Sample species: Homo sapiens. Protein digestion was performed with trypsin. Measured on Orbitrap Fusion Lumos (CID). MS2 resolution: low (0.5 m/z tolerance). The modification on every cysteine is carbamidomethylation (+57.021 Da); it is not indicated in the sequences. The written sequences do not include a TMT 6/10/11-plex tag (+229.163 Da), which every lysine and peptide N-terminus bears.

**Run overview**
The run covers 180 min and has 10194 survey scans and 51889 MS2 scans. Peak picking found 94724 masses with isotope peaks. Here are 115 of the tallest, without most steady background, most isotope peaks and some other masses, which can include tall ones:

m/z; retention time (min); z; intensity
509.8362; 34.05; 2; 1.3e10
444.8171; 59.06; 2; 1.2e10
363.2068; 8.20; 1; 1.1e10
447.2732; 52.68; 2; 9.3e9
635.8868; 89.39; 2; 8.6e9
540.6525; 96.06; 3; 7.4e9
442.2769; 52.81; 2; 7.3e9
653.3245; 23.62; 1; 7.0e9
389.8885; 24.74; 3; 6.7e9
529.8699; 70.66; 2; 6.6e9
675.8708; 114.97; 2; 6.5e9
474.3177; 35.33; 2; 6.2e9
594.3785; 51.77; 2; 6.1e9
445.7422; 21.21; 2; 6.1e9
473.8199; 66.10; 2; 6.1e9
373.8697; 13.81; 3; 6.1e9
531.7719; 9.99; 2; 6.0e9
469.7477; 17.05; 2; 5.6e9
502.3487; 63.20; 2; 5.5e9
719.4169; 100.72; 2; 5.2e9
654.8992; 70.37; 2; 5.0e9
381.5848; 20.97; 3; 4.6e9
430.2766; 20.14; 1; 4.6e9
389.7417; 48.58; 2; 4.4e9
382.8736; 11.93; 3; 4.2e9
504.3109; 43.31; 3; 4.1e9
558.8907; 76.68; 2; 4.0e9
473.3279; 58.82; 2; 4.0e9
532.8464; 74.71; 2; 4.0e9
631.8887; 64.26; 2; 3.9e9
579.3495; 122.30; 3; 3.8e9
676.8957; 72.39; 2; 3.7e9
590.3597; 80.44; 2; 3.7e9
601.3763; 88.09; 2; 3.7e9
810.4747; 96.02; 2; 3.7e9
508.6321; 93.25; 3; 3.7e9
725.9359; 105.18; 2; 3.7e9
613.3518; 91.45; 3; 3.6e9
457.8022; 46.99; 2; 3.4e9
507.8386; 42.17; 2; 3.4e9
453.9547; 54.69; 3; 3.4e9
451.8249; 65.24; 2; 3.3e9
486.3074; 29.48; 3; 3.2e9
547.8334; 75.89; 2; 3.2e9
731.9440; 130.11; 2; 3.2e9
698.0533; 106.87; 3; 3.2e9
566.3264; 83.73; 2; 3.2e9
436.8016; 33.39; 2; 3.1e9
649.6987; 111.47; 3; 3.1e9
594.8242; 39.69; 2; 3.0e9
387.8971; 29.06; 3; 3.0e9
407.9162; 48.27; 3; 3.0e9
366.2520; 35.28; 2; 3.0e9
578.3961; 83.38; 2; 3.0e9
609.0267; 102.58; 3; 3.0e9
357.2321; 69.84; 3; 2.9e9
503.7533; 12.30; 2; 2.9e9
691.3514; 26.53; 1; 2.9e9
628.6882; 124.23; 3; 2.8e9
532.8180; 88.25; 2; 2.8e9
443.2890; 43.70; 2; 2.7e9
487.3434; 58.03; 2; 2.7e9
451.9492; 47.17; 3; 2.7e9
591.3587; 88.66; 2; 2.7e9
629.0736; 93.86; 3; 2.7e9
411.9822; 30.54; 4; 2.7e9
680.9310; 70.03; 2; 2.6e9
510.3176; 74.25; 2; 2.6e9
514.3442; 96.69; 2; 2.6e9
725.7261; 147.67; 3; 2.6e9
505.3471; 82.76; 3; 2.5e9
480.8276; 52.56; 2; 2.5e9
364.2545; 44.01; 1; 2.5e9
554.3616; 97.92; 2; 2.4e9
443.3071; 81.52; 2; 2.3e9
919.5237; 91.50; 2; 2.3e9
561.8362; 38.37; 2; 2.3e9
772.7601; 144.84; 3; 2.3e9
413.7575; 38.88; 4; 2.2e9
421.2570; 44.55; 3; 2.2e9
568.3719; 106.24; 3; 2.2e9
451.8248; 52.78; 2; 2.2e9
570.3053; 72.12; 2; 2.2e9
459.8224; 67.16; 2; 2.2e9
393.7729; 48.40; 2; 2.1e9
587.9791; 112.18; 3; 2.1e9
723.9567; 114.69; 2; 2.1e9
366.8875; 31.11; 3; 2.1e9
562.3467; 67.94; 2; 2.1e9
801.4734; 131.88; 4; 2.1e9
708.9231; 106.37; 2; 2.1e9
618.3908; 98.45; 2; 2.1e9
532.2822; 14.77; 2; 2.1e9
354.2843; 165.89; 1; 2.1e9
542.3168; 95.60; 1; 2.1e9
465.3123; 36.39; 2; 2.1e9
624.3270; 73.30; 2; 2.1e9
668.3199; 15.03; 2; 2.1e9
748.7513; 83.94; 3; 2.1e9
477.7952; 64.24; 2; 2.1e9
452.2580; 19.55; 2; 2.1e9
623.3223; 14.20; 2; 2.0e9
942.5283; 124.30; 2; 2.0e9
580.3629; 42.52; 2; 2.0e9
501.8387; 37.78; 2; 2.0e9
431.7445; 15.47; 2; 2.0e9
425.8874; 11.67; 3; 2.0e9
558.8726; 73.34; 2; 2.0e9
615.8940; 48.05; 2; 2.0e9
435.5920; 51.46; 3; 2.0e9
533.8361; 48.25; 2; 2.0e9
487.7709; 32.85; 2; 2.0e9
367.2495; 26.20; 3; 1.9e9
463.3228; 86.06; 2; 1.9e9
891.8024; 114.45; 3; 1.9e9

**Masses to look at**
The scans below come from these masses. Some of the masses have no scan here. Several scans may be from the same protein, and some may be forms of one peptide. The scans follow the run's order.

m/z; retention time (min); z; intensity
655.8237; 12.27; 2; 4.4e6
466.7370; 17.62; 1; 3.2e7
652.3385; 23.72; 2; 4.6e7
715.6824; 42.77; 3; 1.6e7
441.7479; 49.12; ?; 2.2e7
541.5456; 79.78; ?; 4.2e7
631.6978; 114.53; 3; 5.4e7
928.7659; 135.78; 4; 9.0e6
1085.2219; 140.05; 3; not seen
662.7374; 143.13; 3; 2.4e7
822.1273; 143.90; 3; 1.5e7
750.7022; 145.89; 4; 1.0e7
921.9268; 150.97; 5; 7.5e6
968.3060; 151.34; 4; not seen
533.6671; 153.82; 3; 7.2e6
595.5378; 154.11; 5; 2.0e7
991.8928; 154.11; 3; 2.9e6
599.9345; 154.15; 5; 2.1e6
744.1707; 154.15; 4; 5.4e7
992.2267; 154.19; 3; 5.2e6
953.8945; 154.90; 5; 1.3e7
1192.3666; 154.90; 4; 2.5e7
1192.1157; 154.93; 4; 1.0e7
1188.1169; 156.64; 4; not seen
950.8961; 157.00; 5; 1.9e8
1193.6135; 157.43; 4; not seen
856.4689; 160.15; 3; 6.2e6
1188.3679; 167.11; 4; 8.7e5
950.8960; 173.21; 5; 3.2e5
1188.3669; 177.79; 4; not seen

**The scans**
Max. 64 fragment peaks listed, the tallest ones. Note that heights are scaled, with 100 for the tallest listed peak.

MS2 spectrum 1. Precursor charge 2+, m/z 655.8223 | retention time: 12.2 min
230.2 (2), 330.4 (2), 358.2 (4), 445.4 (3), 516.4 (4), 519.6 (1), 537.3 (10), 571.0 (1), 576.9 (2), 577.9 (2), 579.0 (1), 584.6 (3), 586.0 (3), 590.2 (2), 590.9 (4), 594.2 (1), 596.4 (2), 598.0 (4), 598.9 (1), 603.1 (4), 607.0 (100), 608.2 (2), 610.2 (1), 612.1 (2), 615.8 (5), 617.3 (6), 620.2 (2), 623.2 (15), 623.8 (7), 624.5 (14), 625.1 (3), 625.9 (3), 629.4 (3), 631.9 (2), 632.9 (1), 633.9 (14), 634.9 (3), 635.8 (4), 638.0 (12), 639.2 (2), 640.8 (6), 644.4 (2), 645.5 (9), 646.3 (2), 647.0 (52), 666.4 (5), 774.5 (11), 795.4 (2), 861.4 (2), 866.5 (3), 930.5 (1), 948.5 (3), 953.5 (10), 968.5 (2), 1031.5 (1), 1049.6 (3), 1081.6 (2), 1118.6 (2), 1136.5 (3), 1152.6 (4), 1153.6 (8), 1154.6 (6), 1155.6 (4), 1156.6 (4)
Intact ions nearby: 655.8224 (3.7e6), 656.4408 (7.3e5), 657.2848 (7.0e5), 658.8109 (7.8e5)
Proposed peptide: QSAEESSTSR
Match confidence: very strong, 99%
What each peak is:
ion	m/z
a1	330.4
b1	358.2
b2	445.4
b3	516.4
y5	537.3
b4	645.5
b4 isotope	646.3
p-H2O++	647.0
y6	666.4
b5	774.5
b6	861.4
y8	866.5
b7-H2O	930.5
b7	948.5
y9	953.5
b8	1049.6
b9-H2O	1118.6
b9	1136.5

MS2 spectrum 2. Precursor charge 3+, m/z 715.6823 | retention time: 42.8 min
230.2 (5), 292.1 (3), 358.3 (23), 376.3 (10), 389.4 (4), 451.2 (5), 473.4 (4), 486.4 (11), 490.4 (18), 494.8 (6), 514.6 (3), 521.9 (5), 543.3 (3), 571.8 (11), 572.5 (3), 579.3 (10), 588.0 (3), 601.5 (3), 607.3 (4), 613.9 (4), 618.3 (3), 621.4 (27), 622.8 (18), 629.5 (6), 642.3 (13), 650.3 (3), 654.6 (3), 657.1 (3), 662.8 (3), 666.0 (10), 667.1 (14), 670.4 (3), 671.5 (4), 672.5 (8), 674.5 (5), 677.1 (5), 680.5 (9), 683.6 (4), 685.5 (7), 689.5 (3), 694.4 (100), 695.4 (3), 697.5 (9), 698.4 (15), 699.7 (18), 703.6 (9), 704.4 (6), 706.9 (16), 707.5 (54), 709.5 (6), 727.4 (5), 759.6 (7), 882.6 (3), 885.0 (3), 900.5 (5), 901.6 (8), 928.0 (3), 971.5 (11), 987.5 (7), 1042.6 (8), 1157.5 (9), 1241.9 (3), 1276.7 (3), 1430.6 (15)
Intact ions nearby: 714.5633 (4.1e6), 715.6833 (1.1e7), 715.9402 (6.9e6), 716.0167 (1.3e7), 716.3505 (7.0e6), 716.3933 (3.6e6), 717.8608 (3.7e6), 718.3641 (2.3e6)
Proposed peptide: AEEDPEAADSGEPQNK
Match confidence: very strong, 99%
What each peak is:
ion	m/z
y1-H2O or y4++	358.3
y1	376.3
y2-NH3	473.4
b7++	486.4
y2	490.4
y7++	494.8
b8++	521.9
y9++	588.0
b10-H2O++	613.9
y3	618.3
b10++	622.8
b11-H2O++	642.3
b4	674.5
y4-H2O	697.5
y4-NH3	698.4
b12-H2O++	706.9
y12-H2O++	727.4
b6	900.5
y6	901.6
b7	971.5
b8	1042.6
b9	1157.5
b12	1430.6

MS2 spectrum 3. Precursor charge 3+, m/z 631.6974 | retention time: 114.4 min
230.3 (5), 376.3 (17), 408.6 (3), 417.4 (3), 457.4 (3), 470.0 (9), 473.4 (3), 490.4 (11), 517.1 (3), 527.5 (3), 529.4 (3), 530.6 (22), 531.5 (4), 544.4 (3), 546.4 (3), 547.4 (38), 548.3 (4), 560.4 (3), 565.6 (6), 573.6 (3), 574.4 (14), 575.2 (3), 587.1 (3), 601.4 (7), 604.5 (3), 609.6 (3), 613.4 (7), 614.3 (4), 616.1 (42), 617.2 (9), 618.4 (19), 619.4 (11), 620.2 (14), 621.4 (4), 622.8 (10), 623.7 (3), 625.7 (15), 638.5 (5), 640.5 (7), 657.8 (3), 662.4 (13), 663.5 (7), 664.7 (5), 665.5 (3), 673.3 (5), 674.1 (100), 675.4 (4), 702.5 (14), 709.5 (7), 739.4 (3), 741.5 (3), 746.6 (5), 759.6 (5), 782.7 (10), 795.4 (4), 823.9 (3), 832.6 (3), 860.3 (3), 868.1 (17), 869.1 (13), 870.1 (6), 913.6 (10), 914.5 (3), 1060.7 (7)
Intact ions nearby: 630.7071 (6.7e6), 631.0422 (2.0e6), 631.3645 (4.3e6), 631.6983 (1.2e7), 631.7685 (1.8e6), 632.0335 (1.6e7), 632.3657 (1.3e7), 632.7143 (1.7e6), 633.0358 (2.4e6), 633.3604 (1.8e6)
Proposed peptide: ALLLTGDFSQAGNK
Match confidence: very strong, 99%
What each peak is:
ion	m/z
y1	376.3
b7++	457.4
y2	490.4
b3	527.5
y3-H2O	529.4
y3	547.4
b9++	574.4
y4-NH3	601.4
y4	618.4
p-H2O+++	625.7
b10++	638.5
b4	640.5
b11++	674.1
b12++	702.5
b5	741.5
y5	746.6
b13++	759.6
b7	913.6
b7 isotope	914.5
b8	1060.7

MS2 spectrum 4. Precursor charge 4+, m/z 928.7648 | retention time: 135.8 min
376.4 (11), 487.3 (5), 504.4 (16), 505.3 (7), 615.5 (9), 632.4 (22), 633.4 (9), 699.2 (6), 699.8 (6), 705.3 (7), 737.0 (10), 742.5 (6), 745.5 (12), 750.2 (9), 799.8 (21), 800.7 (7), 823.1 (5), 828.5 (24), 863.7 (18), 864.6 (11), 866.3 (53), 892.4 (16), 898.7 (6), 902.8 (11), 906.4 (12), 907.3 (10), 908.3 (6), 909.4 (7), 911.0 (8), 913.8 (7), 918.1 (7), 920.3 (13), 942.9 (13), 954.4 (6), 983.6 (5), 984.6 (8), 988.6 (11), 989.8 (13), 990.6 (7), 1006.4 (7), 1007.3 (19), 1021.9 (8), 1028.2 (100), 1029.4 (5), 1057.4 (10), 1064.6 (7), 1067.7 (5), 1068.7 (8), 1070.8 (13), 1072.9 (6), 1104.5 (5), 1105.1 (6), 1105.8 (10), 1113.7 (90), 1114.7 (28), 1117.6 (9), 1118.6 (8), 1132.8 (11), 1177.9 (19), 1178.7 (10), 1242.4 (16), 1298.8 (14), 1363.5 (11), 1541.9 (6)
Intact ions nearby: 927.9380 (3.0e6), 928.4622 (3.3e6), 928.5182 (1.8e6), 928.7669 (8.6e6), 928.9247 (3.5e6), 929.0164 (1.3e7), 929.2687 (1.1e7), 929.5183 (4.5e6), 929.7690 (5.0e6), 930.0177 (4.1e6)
Proposed peptide: LLQDKNEQAVQSAQTIQQLEDQLQQK
Match confidence: very strong, 99%
What each peak is:
ion	m/z
y1	376.4
y2-NH3	487.3
y2	504.4
y2 isotope	505.3
y3	632.4
y3 isotope	633.4
y4	745.5
b9++	750.2
b11++	863.7
b13++	942.9
y6	988.6
b15++	1057.4
b16++	1113.7
y7	1117.6
y7 isotope	1118.6
b17++	1177.9

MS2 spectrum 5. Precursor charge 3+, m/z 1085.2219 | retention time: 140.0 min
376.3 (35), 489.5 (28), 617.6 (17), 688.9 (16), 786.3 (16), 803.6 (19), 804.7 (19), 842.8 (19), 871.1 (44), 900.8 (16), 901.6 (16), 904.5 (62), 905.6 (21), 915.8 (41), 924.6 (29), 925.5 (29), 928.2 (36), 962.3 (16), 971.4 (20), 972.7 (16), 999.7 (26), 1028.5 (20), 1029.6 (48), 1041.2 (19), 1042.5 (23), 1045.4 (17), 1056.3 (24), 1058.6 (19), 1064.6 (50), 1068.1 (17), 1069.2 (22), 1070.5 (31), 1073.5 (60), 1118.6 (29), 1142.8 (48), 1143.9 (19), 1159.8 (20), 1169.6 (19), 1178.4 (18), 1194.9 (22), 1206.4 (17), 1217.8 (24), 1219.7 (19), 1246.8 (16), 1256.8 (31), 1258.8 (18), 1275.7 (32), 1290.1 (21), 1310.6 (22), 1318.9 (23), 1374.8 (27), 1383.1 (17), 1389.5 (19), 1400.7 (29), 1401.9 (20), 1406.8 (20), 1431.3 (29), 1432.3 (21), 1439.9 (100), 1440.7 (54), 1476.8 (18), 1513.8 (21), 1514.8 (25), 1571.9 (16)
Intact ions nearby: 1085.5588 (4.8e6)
Proposed peptide: LMNQLAELNGSIGNYCQDVTDAQIK
Match confidence: very strong, 99%
What each peak is:
ion	m/z
y1	376.3
y2	489.5
y3	617.6
b13++	786.3
y5	803.6
y12++ or b14++	842.8
y13++	871.1
y6	904.5
y6 isotope	905.6
b15-H2O++	915.8
b15++	924.6
y15++	971.4
y16++	999.7
b7	1029.6
y8	1118.6
b8	1142.8
b8 isotope	1143.9
y9	1246.8
b9	1256.8
b23++	1383.1
b11	1400.7
b11 isotope	1401.9
y10	1406.8
b24++	1439.9
b12	1513.8

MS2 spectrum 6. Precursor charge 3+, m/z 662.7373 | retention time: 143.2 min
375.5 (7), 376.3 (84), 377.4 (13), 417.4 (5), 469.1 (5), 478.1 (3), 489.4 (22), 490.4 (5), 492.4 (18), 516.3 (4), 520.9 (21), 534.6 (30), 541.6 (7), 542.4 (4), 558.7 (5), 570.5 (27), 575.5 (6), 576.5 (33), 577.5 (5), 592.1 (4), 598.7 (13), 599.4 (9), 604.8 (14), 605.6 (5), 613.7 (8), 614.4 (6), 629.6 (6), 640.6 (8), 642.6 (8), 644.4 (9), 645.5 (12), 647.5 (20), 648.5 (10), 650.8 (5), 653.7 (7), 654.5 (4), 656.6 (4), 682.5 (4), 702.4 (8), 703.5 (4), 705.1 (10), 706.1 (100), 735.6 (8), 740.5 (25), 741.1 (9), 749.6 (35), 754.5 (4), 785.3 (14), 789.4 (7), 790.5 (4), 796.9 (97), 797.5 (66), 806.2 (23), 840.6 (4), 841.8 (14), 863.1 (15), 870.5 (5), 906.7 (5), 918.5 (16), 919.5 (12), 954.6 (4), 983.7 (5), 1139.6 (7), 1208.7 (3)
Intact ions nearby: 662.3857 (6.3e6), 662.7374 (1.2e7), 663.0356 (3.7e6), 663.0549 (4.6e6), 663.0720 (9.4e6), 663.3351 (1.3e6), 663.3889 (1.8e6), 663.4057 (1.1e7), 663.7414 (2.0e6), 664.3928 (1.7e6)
Proposed peptide: GGGQLDLLGVSLASLK
Match confidence: very strong, 99%
What each peak is:
ion	m/z
y1	376.3
y1 isotope	377.4
y2	489.4
y2 isotope	490.4
b8++	492.4
b9++	520.9
b10++	570.5
y3	576.5
y3 isotope	577.5
b11-H2O++	604.8
y4-H2O	629.6
b5	642.6
y4	647.5
y4 isotope	648.5
b13++	706.1
b6-NH3 or b14-H2O++	740.5
b14++	749.6
b15-H2O++	796.9
b15++	806.2
b7	870.5
b8	983.7
b10	1139.6
b11-H2O	1208.7

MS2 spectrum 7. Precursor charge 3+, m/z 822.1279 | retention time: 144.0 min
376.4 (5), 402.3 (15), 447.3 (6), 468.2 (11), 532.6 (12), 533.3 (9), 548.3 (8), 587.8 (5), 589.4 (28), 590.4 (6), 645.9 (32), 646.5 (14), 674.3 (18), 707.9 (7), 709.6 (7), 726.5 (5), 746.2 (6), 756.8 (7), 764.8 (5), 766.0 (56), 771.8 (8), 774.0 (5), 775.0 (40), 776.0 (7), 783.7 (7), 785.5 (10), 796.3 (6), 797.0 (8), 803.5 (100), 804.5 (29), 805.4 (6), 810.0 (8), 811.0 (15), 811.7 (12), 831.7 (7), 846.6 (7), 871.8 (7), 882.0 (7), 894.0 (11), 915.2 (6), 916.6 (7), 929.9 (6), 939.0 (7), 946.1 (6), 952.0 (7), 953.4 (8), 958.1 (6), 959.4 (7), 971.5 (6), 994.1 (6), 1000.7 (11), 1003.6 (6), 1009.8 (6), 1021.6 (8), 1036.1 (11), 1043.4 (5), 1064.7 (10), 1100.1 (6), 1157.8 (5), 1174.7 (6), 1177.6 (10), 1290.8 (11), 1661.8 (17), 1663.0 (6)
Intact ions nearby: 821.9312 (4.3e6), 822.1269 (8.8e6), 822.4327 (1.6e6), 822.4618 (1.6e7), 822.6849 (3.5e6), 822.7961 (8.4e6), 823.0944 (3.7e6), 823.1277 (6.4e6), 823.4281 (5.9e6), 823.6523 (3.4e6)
Proposed peptide: SVDQYLELIGNSLPGTTAK
Match confidence: very strong, 99%
What each peak is:
ion	m/z
y1	376.4
y6++	402.3
y2	447.3
b6++	468.2
y3	548.3
y10++	587.8
b8++	589.4
b9++	645.9
b10++	674.3
b12++	775.0
y6-H2O	785.5
y6	803.5
y6 isotope	804.5
y7	916.6
b17-H2O++	1000.7
y8	1003.6
b17++	1009.8
b18-H2O++	1036.1
b7	1064.7
y10	1174.7
b8	1177.6
b9	1290.8
b13	1661.8
b13 isotope	1663.0

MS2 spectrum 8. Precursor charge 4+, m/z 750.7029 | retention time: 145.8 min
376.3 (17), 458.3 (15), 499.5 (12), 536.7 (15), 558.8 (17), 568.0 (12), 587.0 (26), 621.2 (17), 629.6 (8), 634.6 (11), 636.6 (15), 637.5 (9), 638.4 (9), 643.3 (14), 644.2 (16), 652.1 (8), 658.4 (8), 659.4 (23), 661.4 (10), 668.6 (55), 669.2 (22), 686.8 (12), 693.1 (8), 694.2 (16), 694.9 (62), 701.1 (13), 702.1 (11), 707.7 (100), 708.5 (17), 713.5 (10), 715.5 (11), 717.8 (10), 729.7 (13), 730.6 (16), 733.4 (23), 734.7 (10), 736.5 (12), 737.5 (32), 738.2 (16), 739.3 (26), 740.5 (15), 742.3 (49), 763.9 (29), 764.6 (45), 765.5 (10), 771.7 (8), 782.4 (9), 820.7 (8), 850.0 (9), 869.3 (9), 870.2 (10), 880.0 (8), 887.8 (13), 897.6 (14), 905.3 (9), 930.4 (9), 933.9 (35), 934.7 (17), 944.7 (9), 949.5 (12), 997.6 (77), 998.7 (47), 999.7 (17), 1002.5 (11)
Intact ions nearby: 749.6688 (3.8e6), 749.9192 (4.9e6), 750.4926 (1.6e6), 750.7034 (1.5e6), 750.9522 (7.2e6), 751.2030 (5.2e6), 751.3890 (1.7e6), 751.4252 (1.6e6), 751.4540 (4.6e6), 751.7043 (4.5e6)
Proposed peptide: KEILETIQLPLEHPELLSLGLR
Match confidence: very strong, 99%
What each peak is:
ion	m/z
y4	458.3
b6++	587.0
y6	658.4
b13+++	668.6
b8++	707.7
y13++	737.5
y7	771.7
b11++	869.3
b12++	933.9
y9	997.6
y9 isotope	998.7

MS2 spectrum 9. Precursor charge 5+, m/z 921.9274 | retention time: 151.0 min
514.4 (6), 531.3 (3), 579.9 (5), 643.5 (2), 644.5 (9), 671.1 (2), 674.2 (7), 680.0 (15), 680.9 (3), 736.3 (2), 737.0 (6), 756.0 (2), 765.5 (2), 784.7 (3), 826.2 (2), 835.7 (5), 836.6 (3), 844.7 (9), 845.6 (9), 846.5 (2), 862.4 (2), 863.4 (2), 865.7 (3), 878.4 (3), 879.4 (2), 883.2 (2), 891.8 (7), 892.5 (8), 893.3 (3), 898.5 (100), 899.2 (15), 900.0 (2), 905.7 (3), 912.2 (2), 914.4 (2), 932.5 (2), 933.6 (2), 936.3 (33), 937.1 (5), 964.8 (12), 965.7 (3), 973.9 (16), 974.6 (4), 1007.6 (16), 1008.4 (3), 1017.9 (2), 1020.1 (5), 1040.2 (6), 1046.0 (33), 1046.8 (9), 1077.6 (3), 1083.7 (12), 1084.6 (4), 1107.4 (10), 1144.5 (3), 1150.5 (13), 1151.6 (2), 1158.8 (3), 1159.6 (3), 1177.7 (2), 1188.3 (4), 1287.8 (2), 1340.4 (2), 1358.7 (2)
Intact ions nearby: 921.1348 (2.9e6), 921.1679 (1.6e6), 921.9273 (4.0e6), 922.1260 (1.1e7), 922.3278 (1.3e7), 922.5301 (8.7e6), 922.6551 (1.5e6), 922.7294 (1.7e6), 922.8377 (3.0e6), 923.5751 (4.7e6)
Proposed peptide: EGN[Deamidated]ASGVSLLEALDTILPPTRPTDKPLRLPLQDVYK
Match confidence: strong, 85%
What each peak is:
ion	m/z
b3	531.3
b11++	644.5
b12++	680.0
b15++	844.7
b7	845.6
b7 isotope	846.5
y19+++	898.5
b8-H2O	914.4
b8	932.5
y20+++	936.3
y12++	964.8
y21+++	973.9
y22+++	1007.6
y23+++ or b19-H2O++	1046.0
y24+++	1083.7
y25+++	1107.4
b10	1158.8
b10 isotope	1159.6
b11	1287.8
b12	1358.7

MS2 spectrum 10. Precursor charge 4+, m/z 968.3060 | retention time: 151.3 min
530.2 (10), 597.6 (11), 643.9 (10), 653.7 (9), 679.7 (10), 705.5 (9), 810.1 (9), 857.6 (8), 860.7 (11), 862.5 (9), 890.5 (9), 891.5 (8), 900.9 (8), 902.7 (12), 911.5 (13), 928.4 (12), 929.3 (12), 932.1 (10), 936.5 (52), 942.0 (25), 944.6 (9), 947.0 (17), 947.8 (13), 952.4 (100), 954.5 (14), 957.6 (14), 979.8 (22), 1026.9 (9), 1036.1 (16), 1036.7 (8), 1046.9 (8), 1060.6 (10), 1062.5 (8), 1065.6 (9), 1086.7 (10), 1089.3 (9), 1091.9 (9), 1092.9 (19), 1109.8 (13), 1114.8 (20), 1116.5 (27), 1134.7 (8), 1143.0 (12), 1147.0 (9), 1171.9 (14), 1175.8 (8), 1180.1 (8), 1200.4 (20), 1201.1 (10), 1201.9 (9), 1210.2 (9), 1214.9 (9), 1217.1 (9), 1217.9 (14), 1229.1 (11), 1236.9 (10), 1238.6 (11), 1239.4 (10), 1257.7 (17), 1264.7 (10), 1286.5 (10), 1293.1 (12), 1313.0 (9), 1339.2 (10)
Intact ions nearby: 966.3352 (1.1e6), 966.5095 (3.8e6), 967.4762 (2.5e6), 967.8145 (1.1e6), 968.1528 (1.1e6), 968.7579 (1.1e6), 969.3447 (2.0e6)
Proposed peptide: EGNASGVSLLEALDTILPPTRPTDKPLRLPLQ
Match confidence: strong, 90%
What each peak is:
ion	m/z
b3	530.2
y16++	1036.1
y17++	1092.9
y8-H2O	1175.8
y21++	1293.1
b24++	1339.2

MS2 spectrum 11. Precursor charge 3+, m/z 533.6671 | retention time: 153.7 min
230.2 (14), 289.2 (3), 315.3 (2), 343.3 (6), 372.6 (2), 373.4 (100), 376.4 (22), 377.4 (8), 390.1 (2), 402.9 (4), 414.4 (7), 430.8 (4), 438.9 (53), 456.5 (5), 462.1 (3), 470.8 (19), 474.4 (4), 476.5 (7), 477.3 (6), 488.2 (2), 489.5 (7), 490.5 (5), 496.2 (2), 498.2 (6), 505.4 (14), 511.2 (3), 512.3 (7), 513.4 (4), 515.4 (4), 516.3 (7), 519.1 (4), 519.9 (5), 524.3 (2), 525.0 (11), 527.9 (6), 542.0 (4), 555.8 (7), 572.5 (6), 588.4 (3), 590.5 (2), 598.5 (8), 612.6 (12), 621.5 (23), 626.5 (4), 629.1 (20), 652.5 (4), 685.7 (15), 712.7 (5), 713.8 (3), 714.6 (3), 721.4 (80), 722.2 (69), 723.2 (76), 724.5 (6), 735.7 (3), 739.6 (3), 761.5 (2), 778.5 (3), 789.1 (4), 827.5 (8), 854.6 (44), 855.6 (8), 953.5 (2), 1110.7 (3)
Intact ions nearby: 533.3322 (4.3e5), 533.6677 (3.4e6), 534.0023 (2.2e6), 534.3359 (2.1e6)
Proposed peptide: ILGLLDAYLK + a sodium ion in place of a proton (+21.982 Da) (site open)
Match confidence: strong, 90%
What each peak is:
ion	m/z
a1	315.3
b1	343.3
y1	376.4
y1 isotope	377.4
y5++	430.8
b6++	438.9
b2	456.5
b7++	474.4
y2	489.5
y8++	572.5
a4	598.5
b9++	612.6
b4	626.5
y9++	629.1
y3	652.5
y4	723.2
b5	739.6
b8	1110.7

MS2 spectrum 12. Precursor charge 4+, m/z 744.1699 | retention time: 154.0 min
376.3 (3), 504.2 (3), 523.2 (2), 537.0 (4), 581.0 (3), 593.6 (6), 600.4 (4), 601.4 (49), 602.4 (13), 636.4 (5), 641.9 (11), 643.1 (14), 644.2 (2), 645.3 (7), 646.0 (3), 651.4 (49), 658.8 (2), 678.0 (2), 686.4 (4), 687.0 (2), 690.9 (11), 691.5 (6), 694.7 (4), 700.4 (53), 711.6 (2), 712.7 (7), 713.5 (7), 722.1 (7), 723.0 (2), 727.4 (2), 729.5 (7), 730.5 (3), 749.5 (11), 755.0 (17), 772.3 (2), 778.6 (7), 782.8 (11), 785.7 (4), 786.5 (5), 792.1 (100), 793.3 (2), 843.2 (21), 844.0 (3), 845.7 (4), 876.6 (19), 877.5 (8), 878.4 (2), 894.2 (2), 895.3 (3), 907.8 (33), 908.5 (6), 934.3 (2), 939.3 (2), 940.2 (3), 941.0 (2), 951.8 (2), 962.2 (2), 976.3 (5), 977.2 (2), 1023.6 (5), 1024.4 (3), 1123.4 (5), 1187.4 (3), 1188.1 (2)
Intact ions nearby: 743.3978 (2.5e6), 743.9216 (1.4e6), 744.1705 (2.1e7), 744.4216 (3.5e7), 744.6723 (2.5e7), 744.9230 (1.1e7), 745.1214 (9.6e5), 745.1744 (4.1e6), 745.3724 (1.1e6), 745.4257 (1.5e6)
Proposed peptide: KELNELVSAIEEHFFQPQK
Match confidence: very strong, 99%
What each peak is:
ion	m/z
y1	376.3
y3	601.4
y3 isotope	602.4
b7++	643.1
b13+++	651.4
b14+++	700.4
b9++	722.1
y4	729.5
y4 isotope	730.5
b15+++	749.5
b10++	778.6
b16+++	792.1
b11++	843.2
y12++	845.7
y5	876.6
y5 isotope	877.5
b12++	907.8
y14++	951.8
b13++	976.3
y6	1023.6
y6 isotope	1024.4
b16++	1187.4

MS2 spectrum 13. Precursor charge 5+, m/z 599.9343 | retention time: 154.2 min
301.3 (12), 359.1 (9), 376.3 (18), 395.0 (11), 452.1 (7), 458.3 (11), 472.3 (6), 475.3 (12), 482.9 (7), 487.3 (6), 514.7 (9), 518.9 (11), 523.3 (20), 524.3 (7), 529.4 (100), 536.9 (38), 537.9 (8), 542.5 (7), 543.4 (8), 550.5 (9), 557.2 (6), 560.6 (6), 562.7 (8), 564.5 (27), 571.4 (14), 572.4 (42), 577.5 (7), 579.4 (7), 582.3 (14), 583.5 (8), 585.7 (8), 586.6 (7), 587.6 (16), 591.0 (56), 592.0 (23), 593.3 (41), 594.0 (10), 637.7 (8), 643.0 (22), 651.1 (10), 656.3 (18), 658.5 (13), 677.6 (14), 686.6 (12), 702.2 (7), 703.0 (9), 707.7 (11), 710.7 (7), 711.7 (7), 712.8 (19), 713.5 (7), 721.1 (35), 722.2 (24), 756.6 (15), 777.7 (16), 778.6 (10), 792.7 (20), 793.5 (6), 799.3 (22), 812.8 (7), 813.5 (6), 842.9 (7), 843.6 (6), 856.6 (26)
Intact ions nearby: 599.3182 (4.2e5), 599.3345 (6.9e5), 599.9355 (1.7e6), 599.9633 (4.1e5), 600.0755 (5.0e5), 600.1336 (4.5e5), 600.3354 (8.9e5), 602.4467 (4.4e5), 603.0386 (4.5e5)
Proposed peptide: no peptide assigned

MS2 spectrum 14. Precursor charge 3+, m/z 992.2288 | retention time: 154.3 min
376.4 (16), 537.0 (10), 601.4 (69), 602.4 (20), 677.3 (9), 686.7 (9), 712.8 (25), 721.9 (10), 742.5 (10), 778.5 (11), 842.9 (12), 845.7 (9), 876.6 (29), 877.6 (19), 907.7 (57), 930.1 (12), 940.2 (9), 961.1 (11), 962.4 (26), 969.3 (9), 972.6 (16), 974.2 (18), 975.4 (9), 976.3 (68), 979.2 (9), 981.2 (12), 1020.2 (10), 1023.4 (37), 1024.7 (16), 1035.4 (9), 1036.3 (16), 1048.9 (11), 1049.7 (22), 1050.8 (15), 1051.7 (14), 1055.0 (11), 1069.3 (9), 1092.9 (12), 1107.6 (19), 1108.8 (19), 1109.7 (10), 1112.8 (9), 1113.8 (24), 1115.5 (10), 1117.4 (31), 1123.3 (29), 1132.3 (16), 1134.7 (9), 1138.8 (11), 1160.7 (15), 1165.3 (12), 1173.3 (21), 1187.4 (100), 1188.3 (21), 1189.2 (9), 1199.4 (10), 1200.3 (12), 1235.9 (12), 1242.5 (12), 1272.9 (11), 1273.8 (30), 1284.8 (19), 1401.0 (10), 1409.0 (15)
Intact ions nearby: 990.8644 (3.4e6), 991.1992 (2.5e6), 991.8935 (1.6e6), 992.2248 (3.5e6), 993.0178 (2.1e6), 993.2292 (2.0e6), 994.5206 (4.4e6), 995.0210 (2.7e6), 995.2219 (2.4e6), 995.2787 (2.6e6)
Proposed peptide: KELNELVSAIEEHFFQPQK via the M+1 peak
Match confidence: very strong, 99%
What each peak is:
ion	m/z
y1	376.4
b5++	537.0
y3	601.4
y3 isotope	602.4
b8++	686.7
b10++	778.5
y12++	845.7
y5	876.6
y5 isotope	877.6
b12++	907.7
b13++	976.3
b14++	1049.7
b15++	1123.3
y7	1160.7
b16++	1187.4
b17++	1235.9
b7	1284.8

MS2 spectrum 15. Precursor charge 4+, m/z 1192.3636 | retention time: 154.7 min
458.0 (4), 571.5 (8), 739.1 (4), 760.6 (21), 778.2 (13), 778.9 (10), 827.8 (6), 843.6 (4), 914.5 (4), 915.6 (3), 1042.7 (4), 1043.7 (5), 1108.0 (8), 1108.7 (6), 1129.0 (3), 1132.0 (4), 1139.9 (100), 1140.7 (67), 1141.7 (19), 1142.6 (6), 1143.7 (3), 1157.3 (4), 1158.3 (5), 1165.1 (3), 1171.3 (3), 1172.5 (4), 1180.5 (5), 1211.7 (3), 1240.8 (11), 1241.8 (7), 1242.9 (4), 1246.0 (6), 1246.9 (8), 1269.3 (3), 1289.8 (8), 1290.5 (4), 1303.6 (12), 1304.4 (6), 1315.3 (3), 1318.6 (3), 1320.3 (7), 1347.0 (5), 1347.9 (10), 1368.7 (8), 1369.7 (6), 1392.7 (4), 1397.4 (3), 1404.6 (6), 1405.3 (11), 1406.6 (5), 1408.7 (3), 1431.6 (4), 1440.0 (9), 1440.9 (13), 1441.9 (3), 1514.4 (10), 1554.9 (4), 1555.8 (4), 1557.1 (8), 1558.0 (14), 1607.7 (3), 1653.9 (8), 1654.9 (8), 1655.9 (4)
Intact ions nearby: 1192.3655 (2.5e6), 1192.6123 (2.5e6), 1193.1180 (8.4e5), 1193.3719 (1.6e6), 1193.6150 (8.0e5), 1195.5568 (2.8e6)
Proposed peptide: GSTPEAAAQVVQWVSFADSDIVPPASTWVFPTLGIM[Oxidation]HHN[Deamidated]K
Match confidence: very weak, 35%
Other candidates: GSTPEAAAQVVQWVSFADSDIVPPASTWVFPTLGIM[Oxidation]HHNK via the M+1 peak, very weak, 15%; GSTPEAAAQ[Deamidated]VVQWVSFADSDIVPPASTWVFPTLGIM[Oxidation]HHNK, very weak, 10%; GSTPEAAAQVVQ[Deamidated]WVSFADSDIVPPASTWVFPTLGIM[Oxidation]HHNK, very weak, 10%
What each peak is (top candidate):
ion	m/z
b10++	571.5
b13++	778.2
b7	843.6
b8	914.5
b8 isotope	915.6
b9	1042.7
y18++	1139.9
b11	1240.8
b11 isotope	1241.8
y21++	1303.6
b12	1368.7
b12 isotope	1369.7
y24++	1440.0
b13	1554.9
b13 isotope	1555.8
y26++	1557.1
b14	1653.9
b14 isotope	1654.9

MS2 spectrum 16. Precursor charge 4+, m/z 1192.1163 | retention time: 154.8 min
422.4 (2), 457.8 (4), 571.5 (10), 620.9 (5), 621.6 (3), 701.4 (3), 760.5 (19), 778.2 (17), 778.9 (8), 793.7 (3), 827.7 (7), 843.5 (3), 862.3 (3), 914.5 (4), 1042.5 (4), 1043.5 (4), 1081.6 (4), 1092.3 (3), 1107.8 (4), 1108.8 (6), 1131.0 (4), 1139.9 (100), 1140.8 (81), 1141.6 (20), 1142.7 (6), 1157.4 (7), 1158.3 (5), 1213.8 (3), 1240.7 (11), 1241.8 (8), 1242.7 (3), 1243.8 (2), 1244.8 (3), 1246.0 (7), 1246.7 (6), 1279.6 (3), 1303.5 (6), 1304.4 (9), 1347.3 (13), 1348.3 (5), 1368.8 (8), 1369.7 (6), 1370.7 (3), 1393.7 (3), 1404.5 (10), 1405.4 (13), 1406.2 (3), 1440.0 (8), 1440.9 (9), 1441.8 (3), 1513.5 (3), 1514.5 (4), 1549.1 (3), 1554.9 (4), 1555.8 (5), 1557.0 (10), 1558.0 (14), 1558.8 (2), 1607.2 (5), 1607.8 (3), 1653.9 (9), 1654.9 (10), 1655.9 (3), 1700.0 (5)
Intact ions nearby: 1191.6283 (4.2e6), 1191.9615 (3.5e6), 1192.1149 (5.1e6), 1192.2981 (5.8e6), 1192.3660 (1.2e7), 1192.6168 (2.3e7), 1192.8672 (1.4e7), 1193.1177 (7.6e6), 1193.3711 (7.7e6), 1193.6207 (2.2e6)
Proposed peptide: GSTPEAAAQVVQWVSFADSDIVPPASTWVFPTLGIM[Oxidation]HHNK
Match confidence: strong, 90%
What each peak is:
ion	m/z
b10++	571.5
b5	701.4
b13++	778.2
b7	843.5
b8	914.5
y7	1081.6
y18++	1139.9
b11	1240.7
b11 isotope	1241.8
b22++	1244.8
y20++	1246.0
y21++	1303.5
b12	1368.8
b12 isotope	1369.7
y23++	1404.5
y24++	1440.0
y25++	1513.5
b13	1554.9
y26++	1557.0
b14	1653.9
b14 isotope	1654.9

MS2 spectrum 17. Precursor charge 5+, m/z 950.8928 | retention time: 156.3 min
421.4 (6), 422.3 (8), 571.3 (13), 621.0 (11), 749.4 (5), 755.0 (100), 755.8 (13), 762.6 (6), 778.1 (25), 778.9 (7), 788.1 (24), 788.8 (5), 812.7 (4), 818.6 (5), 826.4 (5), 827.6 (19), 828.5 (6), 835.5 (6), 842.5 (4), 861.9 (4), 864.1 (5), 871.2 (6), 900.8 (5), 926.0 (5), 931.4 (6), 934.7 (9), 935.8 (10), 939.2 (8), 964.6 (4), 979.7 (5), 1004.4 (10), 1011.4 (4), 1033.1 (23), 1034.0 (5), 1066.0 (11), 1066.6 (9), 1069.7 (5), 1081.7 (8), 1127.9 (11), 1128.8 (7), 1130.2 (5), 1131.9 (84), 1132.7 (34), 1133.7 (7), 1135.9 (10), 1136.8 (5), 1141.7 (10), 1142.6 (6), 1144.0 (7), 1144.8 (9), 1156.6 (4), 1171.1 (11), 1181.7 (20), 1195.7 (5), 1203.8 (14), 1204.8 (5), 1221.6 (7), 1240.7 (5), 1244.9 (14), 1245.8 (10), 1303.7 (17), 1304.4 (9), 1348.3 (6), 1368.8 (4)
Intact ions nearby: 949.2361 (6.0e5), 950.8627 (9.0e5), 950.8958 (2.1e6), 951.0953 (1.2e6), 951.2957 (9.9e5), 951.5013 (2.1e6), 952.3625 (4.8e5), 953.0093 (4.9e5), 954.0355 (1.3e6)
Against scan 16, this peptide measures about 15.01 Da lighter. The peaks in common include that scan's b10++, b11, b12, b13++ and b22++. Moved by the same mass: scan 16's y7 to 1066.6.
Proposed peptide: GSTPEAAAQVVQWVSFADSDIVPPASTWVFPTLGIMHHN[Deamidated]K
Match confidence: moderate, 65%
What each peak is:
ion	m/z
b10++	571.3
b11++	621.0
b13++	778.1
b14++	827.6
y25+++	1004.4
y7	1066.6
y18++	1131.9
b10	1141.7
b10 isotope	1142.6
y29+++	1171.1
y19++	1181.7
b11	1240.7
b22++	1244.9
y33+++	1303.7
b12	1368.8

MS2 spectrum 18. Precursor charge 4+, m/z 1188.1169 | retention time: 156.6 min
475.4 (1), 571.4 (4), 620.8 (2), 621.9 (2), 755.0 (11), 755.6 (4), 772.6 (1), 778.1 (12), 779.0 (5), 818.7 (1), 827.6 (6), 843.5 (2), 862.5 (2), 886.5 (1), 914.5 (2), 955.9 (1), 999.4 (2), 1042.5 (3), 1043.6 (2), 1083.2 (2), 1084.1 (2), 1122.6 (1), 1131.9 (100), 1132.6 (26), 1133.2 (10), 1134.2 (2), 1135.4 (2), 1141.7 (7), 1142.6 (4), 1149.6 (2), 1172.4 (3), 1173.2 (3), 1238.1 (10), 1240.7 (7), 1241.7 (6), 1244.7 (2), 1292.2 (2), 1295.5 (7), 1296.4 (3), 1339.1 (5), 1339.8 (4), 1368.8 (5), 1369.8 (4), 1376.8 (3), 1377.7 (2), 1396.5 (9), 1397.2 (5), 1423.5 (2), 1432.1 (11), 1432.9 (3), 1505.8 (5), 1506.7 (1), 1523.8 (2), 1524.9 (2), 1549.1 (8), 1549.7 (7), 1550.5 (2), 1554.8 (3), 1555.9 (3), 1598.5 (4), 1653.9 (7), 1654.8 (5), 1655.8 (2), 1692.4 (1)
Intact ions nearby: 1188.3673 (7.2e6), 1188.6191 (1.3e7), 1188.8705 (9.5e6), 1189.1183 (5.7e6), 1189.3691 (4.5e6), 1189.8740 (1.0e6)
Relative to scan 16, the neutral mass is about 16.00 Da lighter. Recurring here: scan 16's b7, b8, b11, b12, b13, b13++ and b14. Moved by the same mass, divided by the ion's charge: that scan's y18++ to 1131.9, y20++ to 1238.1, y21++ to 1295.5, y23++ to 1396.5, y24++ to 1432.1.
Proposed peptide: GSTPEAAAQVVQWVSFADSDIVPPASTWVFPTLGIMHHNK
Match confidence: very strong, 99%
What each peak is:
ion	m/z
b13++	778.1
b7	843.5
b8	914.5
b9	1042.5
b9 isotope	1043.6
y17++	1083.2
y18++	1131.9
b10	1141.7
b10 isotope	1142.6
y20++	1238.1
b11	1240.7
b11 isotope	1241.7
y21++	1295.5
y22++	1339.1
b12	1368.8
b12 isotope	1369.8
y10	1376.8
y10 isotope	1377.7
y23++	1396.5
y24++	1432.1
y11	1523.8
y11 isotope	1524.9
y26++	1549.1
b13	1554.8
b13 isotope	1555.9
y27++	1598.5
b14	1653.9
b14 isotope	1654.8

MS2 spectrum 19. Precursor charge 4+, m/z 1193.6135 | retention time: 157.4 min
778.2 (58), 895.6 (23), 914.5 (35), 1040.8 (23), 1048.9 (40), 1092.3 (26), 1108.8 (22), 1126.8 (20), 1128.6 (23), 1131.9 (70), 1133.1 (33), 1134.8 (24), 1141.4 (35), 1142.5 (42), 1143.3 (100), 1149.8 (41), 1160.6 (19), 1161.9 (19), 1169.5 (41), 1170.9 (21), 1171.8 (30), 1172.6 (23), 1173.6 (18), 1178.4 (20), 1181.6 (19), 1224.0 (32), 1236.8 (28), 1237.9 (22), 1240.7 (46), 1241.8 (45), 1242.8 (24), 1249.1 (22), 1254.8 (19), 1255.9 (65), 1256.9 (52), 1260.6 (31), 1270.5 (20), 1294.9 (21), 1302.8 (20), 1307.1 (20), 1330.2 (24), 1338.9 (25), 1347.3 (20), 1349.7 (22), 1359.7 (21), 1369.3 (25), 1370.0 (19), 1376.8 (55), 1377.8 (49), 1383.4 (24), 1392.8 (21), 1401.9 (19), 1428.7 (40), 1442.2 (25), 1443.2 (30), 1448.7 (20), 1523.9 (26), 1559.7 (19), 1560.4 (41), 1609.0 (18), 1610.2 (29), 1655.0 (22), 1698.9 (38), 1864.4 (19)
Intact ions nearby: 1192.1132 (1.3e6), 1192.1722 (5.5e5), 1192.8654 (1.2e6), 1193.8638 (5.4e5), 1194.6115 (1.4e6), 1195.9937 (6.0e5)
Proposed peptide: GSTPEAAAQVVQWVSFADSDIVPPASTWVFPTLGIMHHNK + a sodium ion in place of a proton (+21.982 Da) (site open)
Match confidence: weak, 40%
What each peak is:
ion	m/z
y5	895.6
b8	914.5
y18++	1131.9
b20++	1149.8
y8-H2O	1160.6
b11	1240.7
b11 isotope	1241.8
b22++	1255.9
y22++	1338.9
y10-NH3	1359.7
y10	1376.8
y10 isotope	1377.8
y24++	1443.2
y11	1523.9
y26++	1559.7

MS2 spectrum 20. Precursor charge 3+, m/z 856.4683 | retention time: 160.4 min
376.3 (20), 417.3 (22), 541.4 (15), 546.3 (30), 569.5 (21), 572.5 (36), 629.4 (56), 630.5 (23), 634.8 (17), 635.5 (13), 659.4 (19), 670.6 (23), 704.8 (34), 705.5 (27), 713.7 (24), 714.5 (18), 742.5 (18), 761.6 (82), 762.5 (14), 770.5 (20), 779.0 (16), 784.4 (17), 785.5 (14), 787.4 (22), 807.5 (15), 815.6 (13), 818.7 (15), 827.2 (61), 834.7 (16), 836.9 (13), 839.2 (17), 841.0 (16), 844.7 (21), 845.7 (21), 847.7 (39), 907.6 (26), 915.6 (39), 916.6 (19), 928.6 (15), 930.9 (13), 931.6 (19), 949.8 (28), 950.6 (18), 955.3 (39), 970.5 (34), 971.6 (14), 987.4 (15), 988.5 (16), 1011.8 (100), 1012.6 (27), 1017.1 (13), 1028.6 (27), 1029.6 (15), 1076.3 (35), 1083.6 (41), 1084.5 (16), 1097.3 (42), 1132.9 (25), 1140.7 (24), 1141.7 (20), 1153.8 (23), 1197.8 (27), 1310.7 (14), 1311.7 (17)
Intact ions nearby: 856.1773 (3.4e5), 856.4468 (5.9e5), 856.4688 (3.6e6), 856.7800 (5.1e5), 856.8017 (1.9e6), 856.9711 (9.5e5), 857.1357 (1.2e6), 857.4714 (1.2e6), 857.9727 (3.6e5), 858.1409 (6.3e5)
Proposed peptide: PLTPLQEEMASLLQQIEIER
Match confidence: strong, 90%
What each peak is:
ion	m/z
y3	417.3
b3	541.4
y4	546.3
y5	659.4
b10++	670.6
b11-H2O++	704.8
b12-H2O++	761.6
b12++ or y6-NH3	770.5
y6	787.4
b13++	827.2
y7	915.6
y7 isotope	916.6
b15++	955.3
b16++	1011.8
y8	1028.6
y8 isotope	1029.6
b17++	1076.3
b18++	1132.9

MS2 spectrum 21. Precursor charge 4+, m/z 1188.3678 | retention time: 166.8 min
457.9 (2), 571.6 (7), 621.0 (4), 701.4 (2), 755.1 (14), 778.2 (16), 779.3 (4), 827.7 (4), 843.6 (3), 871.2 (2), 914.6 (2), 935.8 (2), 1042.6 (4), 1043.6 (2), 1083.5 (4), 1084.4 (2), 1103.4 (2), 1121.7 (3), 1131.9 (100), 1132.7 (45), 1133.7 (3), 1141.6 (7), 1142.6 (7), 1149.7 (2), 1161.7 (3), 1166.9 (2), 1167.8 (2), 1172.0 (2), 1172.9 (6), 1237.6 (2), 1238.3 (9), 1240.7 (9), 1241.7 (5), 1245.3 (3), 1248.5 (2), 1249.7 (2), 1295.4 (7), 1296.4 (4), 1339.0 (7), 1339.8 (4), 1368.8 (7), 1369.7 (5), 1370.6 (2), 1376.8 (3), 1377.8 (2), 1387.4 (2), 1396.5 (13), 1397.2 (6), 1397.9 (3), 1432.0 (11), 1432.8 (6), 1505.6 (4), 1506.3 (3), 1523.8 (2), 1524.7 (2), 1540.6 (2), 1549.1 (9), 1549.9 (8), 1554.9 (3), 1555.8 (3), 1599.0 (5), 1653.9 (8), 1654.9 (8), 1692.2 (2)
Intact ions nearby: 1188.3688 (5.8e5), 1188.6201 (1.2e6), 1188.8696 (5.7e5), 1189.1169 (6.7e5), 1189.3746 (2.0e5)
Proposed peptide: GSTPEAAAQVVQWVSFADSDIVPPASTWVFPTLGIMHHNK via the M+1 peak
Match confidence: weak, 60%
Other candidates: GSTPEAAAQVVQWVSFADSDIVPPASTWVFPTLGIMHHN[Deamidated]K, very weak, 20%
What each peak is (top candidate):
ion	m/z
b5	701.4
b13++	778.2
b7	843.6
b8	914.6
b9	1042.6
b9 isotope	1043.6
y18++	1131.9
b10	1141.6
y8-NH3	1161.7
b11	1240.7
b11 isotope	1241.7
y21++	1295.4
b12	1368.8
b12 isotope	1369.7
y10	1376.8
y10 isotope	1377.8
y23++	1396.5
y24++	1432.0
y11	1523.8
y11 isotope	1524.7
y26++	1549.1
b13	1554.9
b13 isotope	1555.8
b14	1653.9
b14 isotope	1654.9

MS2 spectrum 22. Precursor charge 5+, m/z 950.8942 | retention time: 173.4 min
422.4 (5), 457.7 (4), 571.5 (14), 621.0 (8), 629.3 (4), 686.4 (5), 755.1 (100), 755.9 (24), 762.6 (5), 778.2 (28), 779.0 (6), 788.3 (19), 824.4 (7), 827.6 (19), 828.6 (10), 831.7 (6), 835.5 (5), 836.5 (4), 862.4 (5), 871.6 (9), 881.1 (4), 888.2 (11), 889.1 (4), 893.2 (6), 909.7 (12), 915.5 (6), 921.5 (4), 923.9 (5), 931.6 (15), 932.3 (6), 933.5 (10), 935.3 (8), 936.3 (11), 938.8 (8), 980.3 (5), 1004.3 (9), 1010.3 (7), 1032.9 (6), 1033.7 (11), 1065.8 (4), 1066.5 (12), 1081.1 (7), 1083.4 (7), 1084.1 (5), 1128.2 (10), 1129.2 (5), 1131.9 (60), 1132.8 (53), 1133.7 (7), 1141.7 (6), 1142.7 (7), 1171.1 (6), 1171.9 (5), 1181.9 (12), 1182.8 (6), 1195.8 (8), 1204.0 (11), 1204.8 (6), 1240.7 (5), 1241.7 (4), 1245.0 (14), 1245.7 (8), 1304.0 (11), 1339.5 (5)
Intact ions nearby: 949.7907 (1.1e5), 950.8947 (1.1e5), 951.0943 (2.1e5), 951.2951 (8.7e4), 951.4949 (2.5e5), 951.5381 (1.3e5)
Proposed peptide: GSTPEAAAQVVQWVSFADSDIVPPASTWVFPTLGIMHHN[Deamidated]K
Match confidence: weak, 40%
Other candidates: GSTPEAAAQVVQWVSFADSDIVPPASTWVFPTLGIMHHNK via the M+1 peak, very weak, 15%
The extra dalton could be deamidation or an isotope peak.
What each peak is (top candidate):
ion	m/z
b10++	571.5
b11++	621.0
b13++	778.2
b14++	827.6
y23+++	931.6
y25+++	1004.3
y7	1066.5
y18++	1131.9
b10	1141.7
y19++	1181.9
y30+++	1204.0
b11	1240.7
b11 isotope	1241.7
b22++	1245.0
y22++	1339.5

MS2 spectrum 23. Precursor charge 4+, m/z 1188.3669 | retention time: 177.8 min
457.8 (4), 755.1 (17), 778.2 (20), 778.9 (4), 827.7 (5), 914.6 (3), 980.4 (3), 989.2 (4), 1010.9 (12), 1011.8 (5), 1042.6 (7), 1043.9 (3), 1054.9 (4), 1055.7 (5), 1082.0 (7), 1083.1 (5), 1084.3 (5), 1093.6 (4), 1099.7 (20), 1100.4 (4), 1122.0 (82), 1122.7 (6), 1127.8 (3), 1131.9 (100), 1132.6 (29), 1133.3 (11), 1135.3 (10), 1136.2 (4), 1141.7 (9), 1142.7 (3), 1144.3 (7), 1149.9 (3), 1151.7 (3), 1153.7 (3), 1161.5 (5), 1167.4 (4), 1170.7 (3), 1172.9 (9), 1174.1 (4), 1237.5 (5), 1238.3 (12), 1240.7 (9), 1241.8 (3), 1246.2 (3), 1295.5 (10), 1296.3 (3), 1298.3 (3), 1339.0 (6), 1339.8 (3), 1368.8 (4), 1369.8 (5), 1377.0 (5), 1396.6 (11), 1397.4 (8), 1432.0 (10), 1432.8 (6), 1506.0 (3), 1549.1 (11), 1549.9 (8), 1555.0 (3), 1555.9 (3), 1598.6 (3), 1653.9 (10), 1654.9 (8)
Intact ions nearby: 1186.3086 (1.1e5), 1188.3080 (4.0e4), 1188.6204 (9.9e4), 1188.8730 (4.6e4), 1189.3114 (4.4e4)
Proposed peptide: GSTPEAAAQVVQWVSFADSDIVPPASTWVFPTLGIMHHNK via the M+1 peak
Match confidence: moderate, 80%
What each peak is:
ion	m/z
b13++	778.2
b8	914.6
b9	1042.6
y28-H2O+++	1122.0
y18++	1131.9
b10	1141.7
b10 isotope	1142.7
b11	1240.7
b11 isotope	1241.8
y21++	1295.5
y22++	1339.0
b12	1368.8
y10	1377.0
y23++	1396.6
y24++	1432.0
y26++	1549.1
b13	1555.0
b13 isotope	1555.9
y27++	1598.6
b14	1653.9
b14 isotope	1654.9

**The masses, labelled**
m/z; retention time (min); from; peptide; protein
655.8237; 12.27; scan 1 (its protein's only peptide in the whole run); QSAEESSTSR; MDM4 (rests on one peptide)
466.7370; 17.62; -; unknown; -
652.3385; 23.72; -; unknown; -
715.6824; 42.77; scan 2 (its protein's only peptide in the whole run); AEEDPEAADSGEPQNK; TERF2IP (rests on one peptide)
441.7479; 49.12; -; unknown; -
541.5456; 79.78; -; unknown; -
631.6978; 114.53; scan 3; ALLLTGDFSQAGNK; MRPL46
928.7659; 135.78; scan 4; LLQDKNEQAVQSAQTIQQLEDQLQQK; GOLGB1
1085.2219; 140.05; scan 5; LMNQLAELNGSIGNYCQDVTDAQIK; GOLGB1
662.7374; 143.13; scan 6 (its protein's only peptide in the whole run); GGGQLDLLGVSLASLK; CHTF18 (rests on one peptide)
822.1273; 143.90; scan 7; SVDQYLELIGNSLPGTTAK; NIBAN2
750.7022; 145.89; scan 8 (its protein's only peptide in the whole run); KEILETIQLPLEHPELLSLGLR; PEX6 (rests on one peptide)
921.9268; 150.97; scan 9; EGN[Deamidated]ASGVSLLEALDTILPPTRPTDKPLRLPLQDVYK; EEF1A2
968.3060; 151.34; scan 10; EGNASGVSLLEALDTILPPTRPTDKPLRLPLQ; EEF1A2
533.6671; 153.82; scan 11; ILGLLDAYLK + a sodium ion in place of a proton (+21.982 Da) (site open); EEF1G
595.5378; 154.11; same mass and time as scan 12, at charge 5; KELNELVSAIEEHFFQPQK; PGM2
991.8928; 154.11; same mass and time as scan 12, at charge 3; KELNELVSAIEEHFFQPQK; PGM2
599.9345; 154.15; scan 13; unknown; -
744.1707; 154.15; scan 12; KELNELVSAIEEHFFQPQK; PGM2
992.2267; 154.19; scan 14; KELNELVSAIEEHFFQPQK via the M+1 peak; PGM2
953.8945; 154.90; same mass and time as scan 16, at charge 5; GSTPEAAAQVVQWVSFADSDIVPPASTWVFPTLGIM[Oxidation]HHNK; EEF1G
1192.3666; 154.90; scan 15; GSTPEAAAQVVQWVSFADSDIVPPASTWVFPTLGIM[Oxidation]HHN[Deamidated]K (only a guess); EEF1G, if the peptide is right
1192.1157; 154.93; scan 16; GSTPEAAAQVVQWVSFADSDIVPPASTWVFPTLGIM[Oxidation]HHNK; EEF1G
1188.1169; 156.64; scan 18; GSTPEAAAQVVQWVSFADSDIVPPASTWVFPTLGIMHHNK; EEF1G
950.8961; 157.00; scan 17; GSTPEAAAQVVQWVSFADSDIVPPASTWVFPTLGIMHHN[Deamidated]K (uncertain); EEF1G, if the peptide is right
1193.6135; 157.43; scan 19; GSTPEAAAQVVQWVSFADSDIVPPASTWVFPTLGIMHHNK, carrying a sodium ion in place of a proton (+21.982 Da) at an undetermined site (only a guess); EEF1G, if the peptide is right
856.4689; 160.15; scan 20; PLTPLQEEMASLLQQIEIER; MRPL46
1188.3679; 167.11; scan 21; GSTPEAAAQVVQWVSFADSDIVPPASTWVFPTLGIMHHNK via the M+1 peak (uncertain); EEF1G, if the peptide is right
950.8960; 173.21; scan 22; GSTPEAAAQVVQWVSFADSDIVPPASTWVFPTLGIMHHN[Deamidated]K (only a guess); EEF1G, if the peptide is right
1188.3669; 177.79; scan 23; GSTPEAAAQVVQWVSFADSDIVPPASTWVFPTLGIMHHNK via the M+1 peak (uncertain); EEF1G, if the peptide is right

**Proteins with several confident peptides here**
- Scans 3 and 20: 2 peptides of Large ribosomal subunit protein mL46 (MRPL46, Q9H2W6). These scans cover residues 62-81 and 236-249 of its 279 residues.
- Scans 4 and 5: 2 peptides of Golgin subfamily B member 1 (GOLGB1, Q14789). These scans cover residues 405-430 and 1926-1950 of its 3259 residues.
- Scans 9 and 10: 2 peptides of Elongation factor 1-alpha 2 (EEF1A2, Q05639). These scans cover residues 220-255 of its 463 residues.
- Scans 11, 16 and 18: 2 peptides of Elongation factor 1-gamma (EEF1G, P26641). These scans cover residues 86-125 and 138-147 of its 437 residues. Scans 15, 17, 19, 21, 22 and 23 may belong here too.